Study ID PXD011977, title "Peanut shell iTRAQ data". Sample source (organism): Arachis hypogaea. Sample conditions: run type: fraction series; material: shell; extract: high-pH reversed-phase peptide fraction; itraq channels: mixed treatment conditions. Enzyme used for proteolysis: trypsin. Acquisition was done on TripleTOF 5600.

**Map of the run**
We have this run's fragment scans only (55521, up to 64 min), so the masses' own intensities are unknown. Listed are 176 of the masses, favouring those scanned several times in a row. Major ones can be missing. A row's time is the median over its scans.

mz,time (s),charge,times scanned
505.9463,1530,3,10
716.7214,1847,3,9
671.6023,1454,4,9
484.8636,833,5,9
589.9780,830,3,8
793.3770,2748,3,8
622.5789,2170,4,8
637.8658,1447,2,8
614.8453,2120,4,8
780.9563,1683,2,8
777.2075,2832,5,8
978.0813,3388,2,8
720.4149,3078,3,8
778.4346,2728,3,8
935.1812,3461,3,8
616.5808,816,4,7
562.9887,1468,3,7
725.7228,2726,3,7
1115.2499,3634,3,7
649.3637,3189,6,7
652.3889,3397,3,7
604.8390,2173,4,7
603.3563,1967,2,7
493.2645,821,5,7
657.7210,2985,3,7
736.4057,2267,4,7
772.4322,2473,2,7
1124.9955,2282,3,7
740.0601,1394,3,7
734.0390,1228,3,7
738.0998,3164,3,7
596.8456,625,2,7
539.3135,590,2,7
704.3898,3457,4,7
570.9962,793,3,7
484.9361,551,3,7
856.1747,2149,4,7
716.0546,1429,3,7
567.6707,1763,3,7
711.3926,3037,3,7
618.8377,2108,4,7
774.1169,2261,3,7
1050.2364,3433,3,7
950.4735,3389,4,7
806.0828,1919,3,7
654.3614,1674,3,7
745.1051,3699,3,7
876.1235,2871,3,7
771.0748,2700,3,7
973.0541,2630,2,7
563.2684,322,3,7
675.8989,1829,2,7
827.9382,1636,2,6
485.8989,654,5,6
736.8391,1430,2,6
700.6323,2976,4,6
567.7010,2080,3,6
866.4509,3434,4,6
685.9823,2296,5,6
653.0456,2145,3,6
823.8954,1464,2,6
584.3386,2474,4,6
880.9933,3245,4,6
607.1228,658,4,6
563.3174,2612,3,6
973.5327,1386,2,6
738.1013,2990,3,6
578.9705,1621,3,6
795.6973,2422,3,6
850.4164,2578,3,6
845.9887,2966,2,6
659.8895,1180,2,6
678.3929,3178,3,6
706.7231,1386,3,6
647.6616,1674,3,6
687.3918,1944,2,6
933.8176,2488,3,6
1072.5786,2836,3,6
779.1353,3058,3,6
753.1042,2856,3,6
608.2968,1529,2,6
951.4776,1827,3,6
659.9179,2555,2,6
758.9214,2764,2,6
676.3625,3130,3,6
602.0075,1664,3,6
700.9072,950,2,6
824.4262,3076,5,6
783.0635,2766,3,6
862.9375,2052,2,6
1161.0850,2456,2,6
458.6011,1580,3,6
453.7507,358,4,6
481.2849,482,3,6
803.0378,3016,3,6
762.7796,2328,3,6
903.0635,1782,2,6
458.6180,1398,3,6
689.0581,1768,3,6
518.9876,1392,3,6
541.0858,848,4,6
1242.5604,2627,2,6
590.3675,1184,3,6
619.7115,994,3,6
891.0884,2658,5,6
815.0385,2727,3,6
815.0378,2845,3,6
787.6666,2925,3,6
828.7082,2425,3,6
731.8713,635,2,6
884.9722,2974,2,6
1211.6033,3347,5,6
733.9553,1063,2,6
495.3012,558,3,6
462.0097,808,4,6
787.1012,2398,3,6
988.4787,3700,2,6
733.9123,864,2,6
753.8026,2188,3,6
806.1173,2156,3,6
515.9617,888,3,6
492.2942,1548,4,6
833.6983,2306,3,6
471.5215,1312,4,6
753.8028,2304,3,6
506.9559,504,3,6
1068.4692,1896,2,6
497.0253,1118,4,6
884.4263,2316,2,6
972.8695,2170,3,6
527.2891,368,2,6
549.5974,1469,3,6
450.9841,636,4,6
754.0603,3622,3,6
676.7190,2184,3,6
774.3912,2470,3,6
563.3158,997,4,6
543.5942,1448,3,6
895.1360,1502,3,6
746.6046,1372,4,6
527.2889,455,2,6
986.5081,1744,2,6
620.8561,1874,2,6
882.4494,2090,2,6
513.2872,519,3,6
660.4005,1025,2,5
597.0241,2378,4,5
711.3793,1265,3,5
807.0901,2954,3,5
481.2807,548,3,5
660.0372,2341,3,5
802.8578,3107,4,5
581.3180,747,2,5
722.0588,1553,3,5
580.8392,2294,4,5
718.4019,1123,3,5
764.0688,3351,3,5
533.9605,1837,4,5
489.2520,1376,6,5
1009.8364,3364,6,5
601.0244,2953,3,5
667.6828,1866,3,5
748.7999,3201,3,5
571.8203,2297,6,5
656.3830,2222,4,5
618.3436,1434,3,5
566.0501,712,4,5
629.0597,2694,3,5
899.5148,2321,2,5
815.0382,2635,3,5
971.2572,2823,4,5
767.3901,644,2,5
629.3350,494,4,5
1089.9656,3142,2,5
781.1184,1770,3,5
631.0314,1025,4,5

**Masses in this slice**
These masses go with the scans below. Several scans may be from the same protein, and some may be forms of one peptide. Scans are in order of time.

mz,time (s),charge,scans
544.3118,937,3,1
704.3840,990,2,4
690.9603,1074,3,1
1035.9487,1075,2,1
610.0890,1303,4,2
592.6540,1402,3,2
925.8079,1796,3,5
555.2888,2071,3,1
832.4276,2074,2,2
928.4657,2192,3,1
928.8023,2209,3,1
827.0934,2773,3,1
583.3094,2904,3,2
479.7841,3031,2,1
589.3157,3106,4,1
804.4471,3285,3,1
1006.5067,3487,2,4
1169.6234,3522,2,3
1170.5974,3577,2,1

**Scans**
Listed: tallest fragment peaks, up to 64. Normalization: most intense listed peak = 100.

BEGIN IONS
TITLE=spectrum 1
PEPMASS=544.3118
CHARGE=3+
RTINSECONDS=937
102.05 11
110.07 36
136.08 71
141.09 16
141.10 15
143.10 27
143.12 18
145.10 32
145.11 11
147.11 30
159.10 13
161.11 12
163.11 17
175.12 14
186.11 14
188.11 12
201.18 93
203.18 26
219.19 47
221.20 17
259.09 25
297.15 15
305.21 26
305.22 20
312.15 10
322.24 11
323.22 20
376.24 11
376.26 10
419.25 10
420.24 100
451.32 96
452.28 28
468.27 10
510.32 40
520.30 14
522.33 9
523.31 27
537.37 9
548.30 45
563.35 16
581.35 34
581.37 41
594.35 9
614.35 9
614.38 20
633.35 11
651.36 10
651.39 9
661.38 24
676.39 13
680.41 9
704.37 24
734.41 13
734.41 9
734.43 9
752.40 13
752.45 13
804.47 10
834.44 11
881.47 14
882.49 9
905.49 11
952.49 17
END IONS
Top hit: [iTRAQ8plex]-DQIENLYK[iTRAQ8plex], about even, 50%
Source protein: AMP-dependent synthetase/ligase domain-containing protein (Ahy_B04g069102, A0A444ZBP7), if the peptide is right
Identified fragments: 451.32 -> y1, 614.38 -> y2, 420.24 -> b1, 548.30 -> b2, 661.38 -> b3, 520.30 -> a2, 136.08 -> immonium Y, 305.21 -> cleaved tag

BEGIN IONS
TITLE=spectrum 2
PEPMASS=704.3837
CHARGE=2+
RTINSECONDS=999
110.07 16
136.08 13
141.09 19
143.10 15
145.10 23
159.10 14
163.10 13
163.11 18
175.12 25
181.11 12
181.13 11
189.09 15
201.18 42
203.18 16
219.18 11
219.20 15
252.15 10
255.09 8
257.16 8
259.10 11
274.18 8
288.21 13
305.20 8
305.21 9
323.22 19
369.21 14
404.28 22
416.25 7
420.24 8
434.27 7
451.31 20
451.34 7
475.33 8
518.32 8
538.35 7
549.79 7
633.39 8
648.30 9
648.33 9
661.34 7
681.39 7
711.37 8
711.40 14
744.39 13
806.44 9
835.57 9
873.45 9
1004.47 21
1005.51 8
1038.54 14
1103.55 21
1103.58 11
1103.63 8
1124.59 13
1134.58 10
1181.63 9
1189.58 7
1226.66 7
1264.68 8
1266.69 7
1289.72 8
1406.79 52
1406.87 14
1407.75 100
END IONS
Top hit: [iTRAQ8plex]-VMEAAQAEVR, highly likely, 90%
Source protein: Cytochrome P450 (Ahy_A07g031174, A0A445C334)
Identified fragments: 175.12 -> y1, 274.18 -> y2, 744.39 -> y7, 873.45 -> y8, 1004.47 -> y9, 404.28 -> b1, 806.44 -> b5, 1134.58 -> b8, 257.16 -> y2-NH3, 305.21 -> cleaved tag

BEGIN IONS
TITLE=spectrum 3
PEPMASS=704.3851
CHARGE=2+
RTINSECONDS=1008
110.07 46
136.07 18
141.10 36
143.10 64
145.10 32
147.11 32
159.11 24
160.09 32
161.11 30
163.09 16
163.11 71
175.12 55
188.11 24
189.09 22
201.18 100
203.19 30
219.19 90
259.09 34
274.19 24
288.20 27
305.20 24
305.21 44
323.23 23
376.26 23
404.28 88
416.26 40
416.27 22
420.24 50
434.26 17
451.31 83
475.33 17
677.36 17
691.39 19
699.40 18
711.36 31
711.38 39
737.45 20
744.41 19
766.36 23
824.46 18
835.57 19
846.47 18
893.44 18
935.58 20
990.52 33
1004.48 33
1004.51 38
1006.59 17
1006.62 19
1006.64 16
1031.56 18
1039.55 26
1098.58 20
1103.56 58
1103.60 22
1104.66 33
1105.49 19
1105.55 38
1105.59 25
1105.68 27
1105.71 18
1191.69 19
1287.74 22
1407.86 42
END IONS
The same precursor as scan 2 and at about the same time. The peaks in common include scan 2's b1, y1, y2 and y9.
Top hit: [iTRAQ8plex]-VMEAAQAEVR, highly likely, 90%
Source protein: Cytochrome P450 (Ahy_A07g031174, A0A445C334)
Identified fragments: 175.12 -> y1, 274.19 -> y2, 744.41 -> y7, 1004.48 -> y9, 404.28 -> b1

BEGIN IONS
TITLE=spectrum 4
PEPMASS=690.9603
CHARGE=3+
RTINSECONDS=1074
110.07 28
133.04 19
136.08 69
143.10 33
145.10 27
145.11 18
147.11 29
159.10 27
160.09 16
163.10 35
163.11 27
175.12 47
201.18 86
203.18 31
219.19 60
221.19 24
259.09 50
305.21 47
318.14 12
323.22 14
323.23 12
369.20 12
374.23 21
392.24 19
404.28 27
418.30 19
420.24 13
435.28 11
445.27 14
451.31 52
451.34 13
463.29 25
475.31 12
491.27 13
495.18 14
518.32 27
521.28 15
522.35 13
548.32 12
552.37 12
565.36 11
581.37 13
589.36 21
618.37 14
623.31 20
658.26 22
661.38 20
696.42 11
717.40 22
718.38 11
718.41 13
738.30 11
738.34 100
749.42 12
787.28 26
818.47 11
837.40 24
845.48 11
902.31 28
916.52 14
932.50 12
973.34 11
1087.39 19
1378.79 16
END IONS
Top hit: [iTRAQ8plex]-SAC[Carbamidomethyl]DVFNADEYC[Carbamidomethyl]C[Carbamidomethyl]R, almost certain, 99%
Source protein: Thaumatin-like protein (Ahy_A04g020058, A0A445DH12)
Identified fragments: 175.12 -> y1, 495.18 -> y3, 658.26 -> y4, 787.28 -> y5, 902.31 -> y6, 973.34 -> y7, 1087.39 -> y8, 392.24 -> b1, 463.29 -> b2, 623.31 -> b3, 738.34 -> b4, 837.40 -> b5, 445.27 -> b2-H2O, 435.28 -> a2, 133.04 -> immonium C(cam), 136.08 -> immonium Y, 305.21 -> cleaved tag

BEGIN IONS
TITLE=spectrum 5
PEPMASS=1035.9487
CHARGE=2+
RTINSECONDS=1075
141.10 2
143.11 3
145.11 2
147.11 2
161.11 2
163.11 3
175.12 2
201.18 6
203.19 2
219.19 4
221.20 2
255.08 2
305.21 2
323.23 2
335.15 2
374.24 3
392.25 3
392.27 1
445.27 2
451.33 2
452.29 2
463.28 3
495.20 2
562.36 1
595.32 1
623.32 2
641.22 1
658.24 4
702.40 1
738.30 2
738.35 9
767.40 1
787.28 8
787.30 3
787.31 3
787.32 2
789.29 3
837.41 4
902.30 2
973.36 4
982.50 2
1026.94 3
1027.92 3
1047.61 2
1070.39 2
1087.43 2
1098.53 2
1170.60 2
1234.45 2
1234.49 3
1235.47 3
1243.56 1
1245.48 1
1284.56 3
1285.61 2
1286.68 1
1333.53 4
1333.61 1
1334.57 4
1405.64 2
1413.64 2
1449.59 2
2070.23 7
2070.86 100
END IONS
The same neutral mass as scan 4, at another charge and at about the same time. Recurring here: scan 4's b2, b3, b4, b5, y1, y5, y6 and y7.
Top hit: [iTRAQ8plex]-SAC[Carbamidomethyl]DVFNADEYC[Carbamidomethyl]C[Carbamidomethyl]R, highly likely, 90%
Source protein: Thaumatin-like protein (Ahy_A04g020058, A0A445DH12)
Identified fragments: 175.12 -> y1, 335.15 -> y2, 658.24 -> y4, 787.28 -> y5, 902.30 -> y6, 973.36 -> y7, 1234.45 -> y9, 1333.53 -> y10, 392.25 -> b1, 463.28 -> b2, 623.32 -> b3, 738.35 -> b4, 837.41 -> b5, 1098.53 -> b7, 1284.56 -> b9, 1413.64 -> b10, 641.22 -> y4-NH3, 1070.39 -> y8-NH3, 445.27 -> b2-H2O, 595.32 -> a3, 1026.94 -> precursor-H2O++, 2070.86 -> precursor

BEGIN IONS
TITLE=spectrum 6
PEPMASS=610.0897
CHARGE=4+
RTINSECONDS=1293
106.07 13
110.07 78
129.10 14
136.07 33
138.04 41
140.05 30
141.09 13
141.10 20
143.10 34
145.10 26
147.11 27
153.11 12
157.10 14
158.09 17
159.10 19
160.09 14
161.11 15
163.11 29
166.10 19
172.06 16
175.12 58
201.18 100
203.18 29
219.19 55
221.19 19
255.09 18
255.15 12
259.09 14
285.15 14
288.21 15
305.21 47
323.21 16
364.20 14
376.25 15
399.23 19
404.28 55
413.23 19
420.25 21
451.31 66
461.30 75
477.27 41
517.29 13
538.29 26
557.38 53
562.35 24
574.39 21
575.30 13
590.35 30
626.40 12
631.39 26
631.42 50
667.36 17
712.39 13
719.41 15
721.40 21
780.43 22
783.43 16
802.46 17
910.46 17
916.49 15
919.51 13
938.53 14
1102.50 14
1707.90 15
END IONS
Top hit: [iTRAQ8plex]-VGLGVEK[iTRAQ8plex]DDDEN[Deamidated]GLVLR, highly likely, 95%
Source protein: UDP-glycosyltransferase (Ahy_B04g073175, A0A444ZPU0)
Identified fragments: 175.12 -> y1, 288.21 -> y2, 557.38 -> y5, 916.49 -> y8, 1707.90 -> y12, 404.28 -> b1, 461.30 -> b2, 574.39 -> b3, 631.42 -> b4, 158.09 -> y1-NH3, 783.43 -> y7-H2O

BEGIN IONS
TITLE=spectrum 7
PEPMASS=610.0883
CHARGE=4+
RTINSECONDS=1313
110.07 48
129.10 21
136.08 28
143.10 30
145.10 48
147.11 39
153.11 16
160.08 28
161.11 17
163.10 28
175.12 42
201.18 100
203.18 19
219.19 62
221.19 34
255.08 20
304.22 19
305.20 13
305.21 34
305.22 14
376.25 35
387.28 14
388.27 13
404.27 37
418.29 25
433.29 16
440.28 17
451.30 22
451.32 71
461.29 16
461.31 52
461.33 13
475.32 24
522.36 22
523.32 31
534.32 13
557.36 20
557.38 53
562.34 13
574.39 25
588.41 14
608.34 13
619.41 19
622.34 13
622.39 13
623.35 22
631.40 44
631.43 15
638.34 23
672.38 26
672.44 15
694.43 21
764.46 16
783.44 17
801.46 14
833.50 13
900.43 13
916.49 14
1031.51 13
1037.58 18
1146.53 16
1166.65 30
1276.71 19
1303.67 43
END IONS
The same precursor as scan 6 and at about the same time. The peaks in common include scan 6's b1, b2, b3, y1, y5 and y8.
Top hit: [iTRAQ8plex]-VGLGVEK[iTRAQ8plex]DDDEN[Deamidated]GLVLR, almost certain, 98%
Source protein: UDP-glycosyltransferase (Ahy_B04g073175, A0A444ZPU0)
Identified fragments: 175.12 -> y1, 387.28 -> y3, 557.38 -> y5, 801.46 -> y7, 916.49 -> y8, 1031.51 -> y9, 1146.53 -> y10, 404.27 -> b1, 461.31 -> b2, 574.39 -> b3, 631.40 -> b4, 783.44 -> y7-H2O

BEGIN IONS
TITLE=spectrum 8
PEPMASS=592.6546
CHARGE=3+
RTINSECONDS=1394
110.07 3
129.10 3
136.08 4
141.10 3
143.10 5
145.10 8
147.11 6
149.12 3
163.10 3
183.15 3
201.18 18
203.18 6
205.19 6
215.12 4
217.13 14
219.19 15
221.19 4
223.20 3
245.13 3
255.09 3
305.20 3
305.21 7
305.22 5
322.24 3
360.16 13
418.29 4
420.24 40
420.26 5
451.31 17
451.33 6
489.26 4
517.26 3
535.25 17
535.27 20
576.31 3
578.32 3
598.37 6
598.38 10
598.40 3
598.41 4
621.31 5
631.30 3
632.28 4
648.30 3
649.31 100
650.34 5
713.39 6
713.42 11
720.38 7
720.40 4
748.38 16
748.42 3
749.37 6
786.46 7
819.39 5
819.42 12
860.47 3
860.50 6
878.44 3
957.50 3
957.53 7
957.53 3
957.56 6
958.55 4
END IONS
Top hit: [iTRAQ8plex]-DN[Deamidated]NVAPFDFK[iTRAQ8plex], highly likely, 85%; or [iTRAQ8plex]-DNN[Deamidated]VAPFDFK[iTRAQ8plex], less likely, 10%
Same sequence; the site is what is uncertain.
Source protein: Peroxidase (Ahy_A07g032674, A0A445C7I5)
Identified fragments, assuming the first: 451.31 -> y1, 598.38 -> y2, 713.42 -> y3, 860.50 -> y4, 957.53 -> y5, 420.24 -> b1, 535.27 -> b2, 649.31 -> b3, 748.38 -> b4, 819.42 -> b5, 517.26 -> b2-H2O, 631.30 -> b3-H2O, 632.28 -> b3-NH3, 621.31 -> a3, 720.38 -> a4, 217.13 -> int PF-CO, 245.13 -> int PF

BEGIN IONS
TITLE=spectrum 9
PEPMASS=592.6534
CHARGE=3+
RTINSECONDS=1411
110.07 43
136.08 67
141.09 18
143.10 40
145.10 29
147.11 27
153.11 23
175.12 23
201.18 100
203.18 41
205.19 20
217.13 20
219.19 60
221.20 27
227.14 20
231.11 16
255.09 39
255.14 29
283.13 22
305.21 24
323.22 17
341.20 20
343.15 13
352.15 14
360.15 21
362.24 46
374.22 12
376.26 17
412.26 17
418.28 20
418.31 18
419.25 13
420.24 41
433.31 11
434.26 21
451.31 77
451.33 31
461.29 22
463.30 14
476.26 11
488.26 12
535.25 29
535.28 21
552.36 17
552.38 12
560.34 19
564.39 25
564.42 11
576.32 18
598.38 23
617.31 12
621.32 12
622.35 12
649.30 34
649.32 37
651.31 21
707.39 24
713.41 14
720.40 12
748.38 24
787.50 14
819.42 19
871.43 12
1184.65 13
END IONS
The same precursor as scan 8 and at about the same time. A modification may sit on another residue here, which would move the fragments between the two sites. Recurring here: scan 8's b1, b3, b4, y1, y2 and y3.
Top hit: [iTRAQ8plex]-DNN[Deamidated]VAPFDFK[iTRAQ8plex], about even, 55%; or [iTRAQ8plex]-DN[Deamidated]NVAPFDFK[iTRAQ8plex], about even, 40%
Same sequence; the site is what is uncertain.
Source protein: Peroxidase (Ahy_A07g032674, A0A445C7I5)
Identified fragments, assuming the first: 451.31 -> y1, 598.38 -> y2, 713.41 -> y3, 420.24 -> b1, 649.30 -> b3, 748.38 -> b4, 305.21 -> cleaved tag

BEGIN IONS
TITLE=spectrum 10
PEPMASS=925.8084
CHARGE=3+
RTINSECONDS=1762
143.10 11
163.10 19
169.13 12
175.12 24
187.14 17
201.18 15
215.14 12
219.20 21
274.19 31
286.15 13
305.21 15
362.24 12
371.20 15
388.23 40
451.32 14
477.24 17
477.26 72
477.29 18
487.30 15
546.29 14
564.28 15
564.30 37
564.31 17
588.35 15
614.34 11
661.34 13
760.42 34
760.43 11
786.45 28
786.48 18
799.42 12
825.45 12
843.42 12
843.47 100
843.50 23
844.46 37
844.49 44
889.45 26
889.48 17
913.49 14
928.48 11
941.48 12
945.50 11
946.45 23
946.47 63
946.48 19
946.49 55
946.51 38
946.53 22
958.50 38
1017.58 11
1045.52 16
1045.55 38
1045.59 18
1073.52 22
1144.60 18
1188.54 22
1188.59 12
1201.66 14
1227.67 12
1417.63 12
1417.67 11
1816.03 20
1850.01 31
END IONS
Top hit: no confident match

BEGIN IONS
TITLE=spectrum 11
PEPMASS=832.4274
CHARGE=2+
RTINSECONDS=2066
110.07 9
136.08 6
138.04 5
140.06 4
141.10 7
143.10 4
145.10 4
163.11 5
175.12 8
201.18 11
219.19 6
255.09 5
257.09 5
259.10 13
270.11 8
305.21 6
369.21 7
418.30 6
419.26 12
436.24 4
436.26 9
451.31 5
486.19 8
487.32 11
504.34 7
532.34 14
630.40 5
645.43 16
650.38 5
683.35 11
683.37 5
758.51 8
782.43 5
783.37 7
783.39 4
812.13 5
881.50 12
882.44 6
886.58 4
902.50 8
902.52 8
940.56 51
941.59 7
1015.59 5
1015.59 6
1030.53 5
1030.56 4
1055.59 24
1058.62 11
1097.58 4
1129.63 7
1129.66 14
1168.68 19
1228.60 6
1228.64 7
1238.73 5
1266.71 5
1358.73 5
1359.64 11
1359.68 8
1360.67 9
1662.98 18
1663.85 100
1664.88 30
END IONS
Top hit: [iTRAQ8plex]-MMTDVVPYTFR, highly likely, 90%
Source protein: Aminopeptidase P N-terminal domain-containing protein (Ahy_A09g044936, A0A445BL65)
Identified fragments: 175.12 -> y1, 683.35 -> y5, 782.43 -> y6, 881.50 -> y7, 1097.58 -> y9, 1228.60 -> y10, 436.26 -> b1, 783.37 -> b4, 882.44 -> b5, 1663.85 -> precursor, 136.08 -> immonium Y

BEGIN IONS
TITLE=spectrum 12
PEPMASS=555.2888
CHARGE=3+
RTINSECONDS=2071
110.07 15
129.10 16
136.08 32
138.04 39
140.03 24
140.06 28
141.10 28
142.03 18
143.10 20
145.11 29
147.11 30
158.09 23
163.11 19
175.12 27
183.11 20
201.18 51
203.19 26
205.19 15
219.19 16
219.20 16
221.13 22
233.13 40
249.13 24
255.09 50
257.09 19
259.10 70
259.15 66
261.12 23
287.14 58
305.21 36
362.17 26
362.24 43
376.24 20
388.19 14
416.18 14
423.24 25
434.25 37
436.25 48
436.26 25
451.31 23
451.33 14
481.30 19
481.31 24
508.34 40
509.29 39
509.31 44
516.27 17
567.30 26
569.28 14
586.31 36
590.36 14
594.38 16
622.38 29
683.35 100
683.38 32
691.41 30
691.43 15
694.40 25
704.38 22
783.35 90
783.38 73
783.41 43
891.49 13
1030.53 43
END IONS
Same neutral mass as scan 11, at another charge and at about the same time. Shared peaks include scan 11's b1, b4, y1 and y5.
Top hit: [iTRAQ8plex]-MMTDVVPYTFR, almost certain, 99%
Source protein: Aminopeptidase P N-terminal domain-containing protein (Ahy_A09g044936, A0A445BL65)
Identified fragments: 175.12 -> y1, 423.24 -> y3, 586.31 -> y4, 683.35 -> y5, 436.25 -> b1, 567.30 -> b2, 783.38 -> b4, 158.09 -> y1-NH3, 569.28 -> y4-NH3, 136.08 -> immonium Y

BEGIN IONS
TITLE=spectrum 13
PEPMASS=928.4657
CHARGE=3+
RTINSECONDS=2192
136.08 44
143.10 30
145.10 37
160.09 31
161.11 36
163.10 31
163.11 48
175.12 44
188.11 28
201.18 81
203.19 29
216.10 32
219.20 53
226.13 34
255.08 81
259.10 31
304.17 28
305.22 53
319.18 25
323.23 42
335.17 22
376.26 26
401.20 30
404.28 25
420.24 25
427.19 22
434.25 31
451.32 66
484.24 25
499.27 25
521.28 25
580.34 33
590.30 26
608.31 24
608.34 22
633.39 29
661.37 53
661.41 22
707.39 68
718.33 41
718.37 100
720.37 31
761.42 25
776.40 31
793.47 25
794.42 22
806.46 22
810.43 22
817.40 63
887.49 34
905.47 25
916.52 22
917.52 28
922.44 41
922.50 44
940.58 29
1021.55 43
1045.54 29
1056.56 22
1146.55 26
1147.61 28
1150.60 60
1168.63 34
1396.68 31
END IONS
Top hit: [iTRAQ8plex]-DTSVSQVEMDIQTEVVPQSSGSR, almost certain, 98%
Source protein: DUF4005 domain-containing protein (Ahy_A06g026257, A0A445CJY0)
Identified fragments: 175.12 -> y1, 160.09 -> y3++, 817.40 -> y8, 1045.54 -> y10, 420.24 -> b1, 521.28 -> b2, 608.31 -> b3, 707.39 -> b4, 794.42 -> b5, 1021.55 -> b7, 1150.60 -> b8, 1396.68 -> b10, 590.30 -> b3-H2O, 776.40 -> b5-H2O, 905.47 -> b6-NH3, 922.44 -> precursor-H2O+++, 305.22 -> cleaved tag

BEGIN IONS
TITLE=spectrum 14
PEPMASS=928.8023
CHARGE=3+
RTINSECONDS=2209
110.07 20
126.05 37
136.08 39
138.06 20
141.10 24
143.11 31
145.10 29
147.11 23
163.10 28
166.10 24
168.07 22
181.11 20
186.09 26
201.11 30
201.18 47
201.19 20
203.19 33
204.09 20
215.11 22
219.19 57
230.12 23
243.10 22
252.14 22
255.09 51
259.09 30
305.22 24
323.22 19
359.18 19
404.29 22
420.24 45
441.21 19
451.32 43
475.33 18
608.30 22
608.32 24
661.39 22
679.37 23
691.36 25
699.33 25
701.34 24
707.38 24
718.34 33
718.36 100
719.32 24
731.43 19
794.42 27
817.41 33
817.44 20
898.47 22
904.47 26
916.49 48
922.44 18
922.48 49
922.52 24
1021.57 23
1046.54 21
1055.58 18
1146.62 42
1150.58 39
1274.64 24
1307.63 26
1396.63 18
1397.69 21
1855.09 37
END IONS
Top hit: [iTRAQ8plex]-DTSVSQVEMDIQTEVVPQSSGSR as its M+1 isotope, highly likely, 90%
Source protein: DUF4005 domain-containing protein (Ahy_A06g026257, A0A445CJY0)
Identified fragments: 718.34 -> y7, 817.41 -> y8, 916.49 -> y9, 1274.64 -> y12, 420.24 -> b1, 608.32 -> b3, 707.38 -> b4, 794.42 -> b5, 922.48 -> b6, 1150.58 -> b8, 898.47 -> y9-H2O, 904.47 -> b6-H2O, 922.44 -> precursor-H2O+++

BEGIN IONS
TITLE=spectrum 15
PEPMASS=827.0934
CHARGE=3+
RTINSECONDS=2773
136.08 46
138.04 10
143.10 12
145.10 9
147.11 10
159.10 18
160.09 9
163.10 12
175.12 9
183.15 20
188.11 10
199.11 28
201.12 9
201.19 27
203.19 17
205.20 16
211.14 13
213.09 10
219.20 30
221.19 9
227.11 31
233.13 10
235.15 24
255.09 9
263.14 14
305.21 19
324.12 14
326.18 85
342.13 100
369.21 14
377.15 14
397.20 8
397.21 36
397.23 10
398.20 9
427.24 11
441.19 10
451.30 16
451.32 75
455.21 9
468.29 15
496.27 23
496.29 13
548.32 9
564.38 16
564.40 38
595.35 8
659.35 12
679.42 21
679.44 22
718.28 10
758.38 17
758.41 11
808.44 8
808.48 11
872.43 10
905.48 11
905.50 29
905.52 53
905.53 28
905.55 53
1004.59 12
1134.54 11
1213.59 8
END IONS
Top hit: VYPLDAVFDNPEDVPEDIK[iTRAQ8plex], almost certain, 99%
Source protein: Enoyl-[acyl-carrier-protein] reductase [NADH], chloroplastic (ENR1-3, D8KXZ8)
Identified fragments: 451.32 -> y1, 564.40 -> y2, 679.42 -> y3, 808.48 -> y4, 905.53 -> y5, 1004.59 -> y6, 263.14 -> b2, 659.35 -> b6, 758.41 -> b7, 905.48 -> b8, 1134.54 -> b10, 1213.59 -> b11-H2O, 324.12 -> int PED-H2O, 342.13 -> int PED, 397.21 -> int PLDA, 455.21 -> int PEDI, 136.08 -> immonium Y, 305.21 -> cleaved tag

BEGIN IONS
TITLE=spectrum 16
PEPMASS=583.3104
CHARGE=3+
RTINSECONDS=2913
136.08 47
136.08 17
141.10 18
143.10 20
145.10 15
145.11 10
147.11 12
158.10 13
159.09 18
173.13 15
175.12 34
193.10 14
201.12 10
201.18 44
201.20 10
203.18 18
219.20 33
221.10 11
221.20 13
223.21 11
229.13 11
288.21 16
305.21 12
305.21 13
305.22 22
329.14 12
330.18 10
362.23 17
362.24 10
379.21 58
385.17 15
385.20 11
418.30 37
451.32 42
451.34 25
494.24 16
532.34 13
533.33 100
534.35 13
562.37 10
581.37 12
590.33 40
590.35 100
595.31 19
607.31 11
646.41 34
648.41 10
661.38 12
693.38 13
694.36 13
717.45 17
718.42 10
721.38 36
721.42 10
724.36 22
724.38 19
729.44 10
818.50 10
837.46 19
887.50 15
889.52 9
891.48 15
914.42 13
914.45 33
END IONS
Top hit: [iTRAQ8plex]-GLDMLGYSLN[Deamidated]GFR, almost certain, 99%
Source protein: Phthiocerol/phthiodiolone dimycocerosyl transferase C-terminal domain-containing protein (Ahy_A02g005635, A0A445E7G4)
Identified fragments: 175.12 -> y1, 379.21 -> y3, 494.24 -> y4, 607.31 -> y5, 694.36 -> y6, 914.42 -> y8, 362.23 -> b1, 590.35 -> b3, 721.38 -> b4, 891.48 -> b6, 158.10 -> y1-NH3, 136.08 -> immonium Y

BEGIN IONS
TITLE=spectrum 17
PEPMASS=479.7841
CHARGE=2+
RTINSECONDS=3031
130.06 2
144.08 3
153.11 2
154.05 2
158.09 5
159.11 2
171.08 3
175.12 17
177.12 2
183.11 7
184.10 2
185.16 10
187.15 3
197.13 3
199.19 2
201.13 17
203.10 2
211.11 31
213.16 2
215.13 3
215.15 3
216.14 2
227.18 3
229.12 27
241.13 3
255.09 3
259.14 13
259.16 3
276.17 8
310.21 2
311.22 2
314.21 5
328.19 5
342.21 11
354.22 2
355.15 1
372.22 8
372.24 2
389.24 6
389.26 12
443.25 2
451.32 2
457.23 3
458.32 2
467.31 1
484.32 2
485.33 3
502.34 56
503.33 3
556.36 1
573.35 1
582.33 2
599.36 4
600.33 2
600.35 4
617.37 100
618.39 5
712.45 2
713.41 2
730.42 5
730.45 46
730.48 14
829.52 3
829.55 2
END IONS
Top hit: [Acetyl]-SVIDLLTR, almost certain, 99%
Source protein: t-SNARE coiled-coil homology domain-containing protein (Ahy_A06g025882, A0A445CIZ1)
Identified fragments: 175.12 -> y1, 276.17 -> y2, 502.34 -> y4, 617.37 -> y5, 730.45 -> y6, 829.52 -> y7, 229.12 -> b2, 342.21 -> b3, 457.23 -> b4, 158.09 -> y1-NH3, 259.14 -> y2-NH3, 372.22 -> y3-NH3, 712.45 -> y6-H2O, 211.11 -> b2-H2O, 201.13 -> a2, 314.21 -> a3, 185.16 -> int VI-CO, 213.16 -> int VI, 443.25 -> int DLLT

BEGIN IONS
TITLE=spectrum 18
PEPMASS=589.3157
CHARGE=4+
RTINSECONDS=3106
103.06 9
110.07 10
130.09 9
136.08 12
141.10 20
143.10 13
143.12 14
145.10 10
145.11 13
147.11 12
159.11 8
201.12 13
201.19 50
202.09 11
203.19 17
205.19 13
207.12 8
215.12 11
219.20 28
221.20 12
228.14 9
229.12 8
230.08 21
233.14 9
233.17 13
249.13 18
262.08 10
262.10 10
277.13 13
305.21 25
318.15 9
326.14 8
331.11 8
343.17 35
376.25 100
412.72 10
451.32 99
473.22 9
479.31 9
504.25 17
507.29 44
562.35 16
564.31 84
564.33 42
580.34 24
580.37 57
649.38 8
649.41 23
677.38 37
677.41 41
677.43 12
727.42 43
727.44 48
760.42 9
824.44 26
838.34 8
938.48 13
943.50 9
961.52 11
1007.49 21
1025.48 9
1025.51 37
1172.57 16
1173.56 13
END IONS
Top hit: [iTRAQ8plex]-AMGIM[Oxidation]NSFINDIFEK[iTRAQ8plex], almost certain, 99%
Source protein: Histone H2B (Ahy_A03g016974, A0A445E4Y6)
Identified fragments: 451.32 -> y1, 580.37 -> y2, 727.42 -> y3, 376.25 -> b1, 507.29 -> b2, 564.31 -> b3, 677.41 -> b4, 824.44 -> b5, 938.48 -> b6, 1025.51 -> b7, 1172.57 -> b8, 562.35 -> y2-H2O, 961.52 -> b7-CH4SO, 1007.49 -> b7-H2O, 228.14 -> int IN, 230.08 -> int ND, 318.15 -> int GIM[Oxidation], 305.21 -> cleaved tag

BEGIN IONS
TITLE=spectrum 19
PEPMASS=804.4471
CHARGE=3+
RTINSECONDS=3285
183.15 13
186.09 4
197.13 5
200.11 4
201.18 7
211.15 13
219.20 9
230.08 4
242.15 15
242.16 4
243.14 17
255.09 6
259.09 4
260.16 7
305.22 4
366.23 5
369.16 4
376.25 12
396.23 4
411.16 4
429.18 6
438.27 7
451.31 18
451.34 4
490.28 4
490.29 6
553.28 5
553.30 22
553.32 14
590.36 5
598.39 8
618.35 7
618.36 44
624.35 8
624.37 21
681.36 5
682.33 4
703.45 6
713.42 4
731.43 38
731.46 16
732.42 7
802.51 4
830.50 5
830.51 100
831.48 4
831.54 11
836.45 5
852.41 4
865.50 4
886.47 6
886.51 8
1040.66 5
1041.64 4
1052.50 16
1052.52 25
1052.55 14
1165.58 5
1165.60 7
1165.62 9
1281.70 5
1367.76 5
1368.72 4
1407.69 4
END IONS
Top hit: [iTRAQ8plex]-ANQLVPLLNDAGAIANNSAQL, highly likely, 90%
Source protein: Glutaredoxin (Ahy_A08g041263, A0A445C265)
Identified fragments: 260.16 -> y2, 376.25 -> b1, 490.29 -> b2, 618.35 -> b3, 731.43 -> b4, 830.50 -> b5, 1040.66 -> b7, 242.15 -> y2-H2O, 243.14 -> y2-NH3, 713.42 -> b4-H2O, 590.36 -> a3, 802.51 -> a5

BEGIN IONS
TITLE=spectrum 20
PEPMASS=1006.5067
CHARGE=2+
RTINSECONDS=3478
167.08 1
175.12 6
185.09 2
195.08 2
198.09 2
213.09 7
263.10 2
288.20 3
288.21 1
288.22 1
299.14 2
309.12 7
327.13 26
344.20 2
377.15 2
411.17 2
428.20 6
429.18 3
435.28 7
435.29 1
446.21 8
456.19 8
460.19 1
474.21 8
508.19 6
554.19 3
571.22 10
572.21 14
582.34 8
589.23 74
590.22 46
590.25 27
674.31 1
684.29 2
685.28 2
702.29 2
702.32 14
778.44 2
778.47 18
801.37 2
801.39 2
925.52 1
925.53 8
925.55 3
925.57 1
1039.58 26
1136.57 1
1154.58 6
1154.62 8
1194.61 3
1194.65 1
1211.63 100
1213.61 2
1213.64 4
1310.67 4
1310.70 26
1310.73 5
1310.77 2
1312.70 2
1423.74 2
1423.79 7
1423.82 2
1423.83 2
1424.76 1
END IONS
Top hit: not identified

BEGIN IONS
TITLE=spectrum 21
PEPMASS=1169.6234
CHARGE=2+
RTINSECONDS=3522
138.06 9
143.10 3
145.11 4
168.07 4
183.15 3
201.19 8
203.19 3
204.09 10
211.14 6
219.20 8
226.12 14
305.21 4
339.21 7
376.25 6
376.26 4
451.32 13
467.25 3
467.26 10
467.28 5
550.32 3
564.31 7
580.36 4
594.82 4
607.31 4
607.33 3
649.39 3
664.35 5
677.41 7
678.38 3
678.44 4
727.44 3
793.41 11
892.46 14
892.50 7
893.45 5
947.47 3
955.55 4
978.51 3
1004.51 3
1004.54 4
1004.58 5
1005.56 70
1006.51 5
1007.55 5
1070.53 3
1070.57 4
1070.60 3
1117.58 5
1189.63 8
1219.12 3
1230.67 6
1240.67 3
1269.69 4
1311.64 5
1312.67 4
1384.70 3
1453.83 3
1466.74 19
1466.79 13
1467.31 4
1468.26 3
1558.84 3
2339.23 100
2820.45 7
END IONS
Compared with scan 18, this peptide measures about 16.00 Da lighter. Recurring here: that scan's b1, b3, b4, y1 and y2.
Top hit: [iTRAQ8plex]-AMGIMNSFINDIFEK[iTRAQ8plex], highly likely, 90%
Source protein: Histone H2B (Ahy_A03g016974, A0A445E4Y6)
Identified fragments: 451.32 -> y1, 580.36 -> y2, 727.44 -> y3, 955.55 -> y5, 376.25 -> b1, 564.31 -> b3, 677.41 -> b4, 1269.69 -> b9

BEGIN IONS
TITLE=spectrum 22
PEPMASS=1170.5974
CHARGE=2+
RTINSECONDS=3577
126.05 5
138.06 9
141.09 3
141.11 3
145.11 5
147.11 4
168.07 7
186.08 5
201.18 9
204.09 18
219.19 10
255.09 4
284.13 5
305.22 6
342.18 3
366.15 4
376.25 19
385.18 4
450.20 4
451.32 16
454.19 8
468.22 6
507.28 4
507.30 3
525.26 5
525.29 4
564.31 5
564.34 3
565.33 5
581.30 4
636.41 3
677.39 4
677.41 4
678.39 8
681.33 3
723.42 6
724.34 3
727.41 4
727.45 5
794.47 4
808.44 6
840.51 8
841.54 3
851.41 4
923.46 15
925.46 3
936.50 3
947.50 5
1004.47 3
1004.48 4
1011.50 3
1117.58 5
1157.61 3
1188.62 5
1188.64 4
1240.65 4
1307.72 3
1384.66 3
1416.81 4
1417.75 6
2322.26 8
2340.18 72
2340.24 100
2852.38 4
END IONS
Against scan 21, the neutral mass is about 1.95 Da heavier. Shared peaks include scan 21's b1, b3 and y1.
Top hit: [iTRAQ8plex]-AMGIMN[Deamidated]SFIN[Deamidated]DIFEK[iTRAQ8plex], highly likely, 90%
Source protein: Histone H2B (Ahy_A03g016974, A0A445E4Y6)
Identified fragments: 451.32 -> y1, 840.51 -> y4, 1417.75 -> y9, 376.25 -> b1, 507.28 -> b2, 564.31 -> b3, 677.39 -> b4, 808.44 -> b5, 923.46 -> b6

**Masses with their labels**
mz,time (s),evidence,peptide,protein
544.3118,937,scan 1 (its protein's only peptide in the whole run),[iTRAQ8plex]-DQIENLYK[iTRAQ8plex] (uncertain),"AMP-dependent synthetase/ligase domain-containing protein (A0A444ZBP7), if the peptide is right (rests on one peptide)"
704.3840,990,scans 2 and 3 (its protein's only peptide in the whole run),[iTRAQ8plex]-VMEAAQAEVR,Cytochrome P450 (A0A445C334) (rests on one peptide)
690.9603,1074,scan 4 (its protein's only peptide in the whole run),[iTRAQ8plex]-SAC[Carbamidomethyl]DVFNADEYC[Carbamidomethyl]C[Carbamidomethyl]R,Thaumatin-like protein (A0A445DH12) (rests on one peptide)
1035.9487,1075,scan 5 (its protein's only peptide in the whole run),[iTRAQ8plex]-SAC[Carbamidomethyl]DVFNADEYC[Carbamidomethyl]C[Carbamidomethyl]R,Thaumatin-like protein (A0A445DH12) (rests on one peptide)
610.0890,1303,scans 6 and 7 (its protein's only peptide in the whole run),[iTRAQ8plex]-VGLGVEK[iTRAQ8plex]DDDEN[Deamidated]GLVLR,UDP-glycosyltransferase (A0A444ZPU0) (rests on one peptide)
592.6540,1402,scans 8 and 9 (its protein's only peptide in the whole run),[iTRAQ8plex]-DN[Deamidated]NVAPFDFK[iTRAQ8plex] (site uncertain),Peroxidase (A0A445C7I5) (rests on one peptide)
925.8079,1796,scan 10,no label,-
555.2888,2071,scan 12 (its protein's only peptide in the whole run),[iTRAQ8plex]-MMTDVVPYTFR,Aminopeptidase P N-terminal domain-containing protein (A0A445BL65) (rests on one peptide)
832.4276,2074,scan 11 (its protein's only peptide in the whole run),[iTRAQ8plex]-MMTDVVPYTFR,Aminopeptidase P N-terminal domain-containing protein (A0A445BL65) (rests on one peptide)
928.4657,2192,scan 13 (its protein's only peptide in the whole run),[iTRAQ8plex]-DTSVSQVEMDIQTEVVPQSSGSR,DUF4005 domain-containing protein (A0A445CJY0) (rests on one peptide)
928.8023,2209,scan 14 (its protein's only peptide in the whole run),[iTRAQ8plex]-DTSVSQVEMDIQTEVVPQSSGSR as its M+1 isotope,DUF4005 domain-containing protein (A0A445CJY0) (rests on one peptide)
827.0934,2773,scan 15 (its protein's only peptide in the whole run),VYPLDAVFDNPEDVPEDIK[iTRAQ8plex],ENR1-3 (rests on one peptide)
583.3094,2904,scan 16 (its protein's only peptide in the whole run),[iTRAQ8plex]-GLDMLGYSLN[Deamidated]GFR,Phthiocerol/phthiodiolone dimycocerosyl transferase C-terminal domain-containing protein (A0A445E7G4) (rests on one peptide)
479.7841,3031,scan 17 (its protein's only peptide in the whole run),[Acetyl]-SVIDLLTR,t-SNARE coiled-coil homology domain-containing protein (A0A445CIZ1) (rests on one peptide)
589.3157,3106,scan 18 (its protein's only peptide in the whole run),[iTRAQ8plex]-AMGIM[Oxidation]NSFINDIFEK[iTRAQ8plex],Histone H2B (A0A445E4Y6) (rests on one peptide)
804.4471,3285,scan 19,[iTRAQ8plex]-ANQLVPLLNDAGAIANNSAQL,Glutaredoxin (A0A445C265)
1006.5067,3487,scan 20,no label,-
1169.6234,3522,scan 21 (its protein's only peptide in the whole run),[iTRAQ8plex]-AMGIMNSFINDIFEK[iTRAQ8plex],Histone H2B (A0A445E4Y6) (rests on one peptide)
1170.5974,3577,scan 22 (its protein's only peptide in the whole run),[iTRAQ8plex]-AMGIMN[Deamidated]SFIN[Deamidated]DIFEK[iTRAQ8plex],Histone H2B (A0A445E4Y6) (rests on one peptide)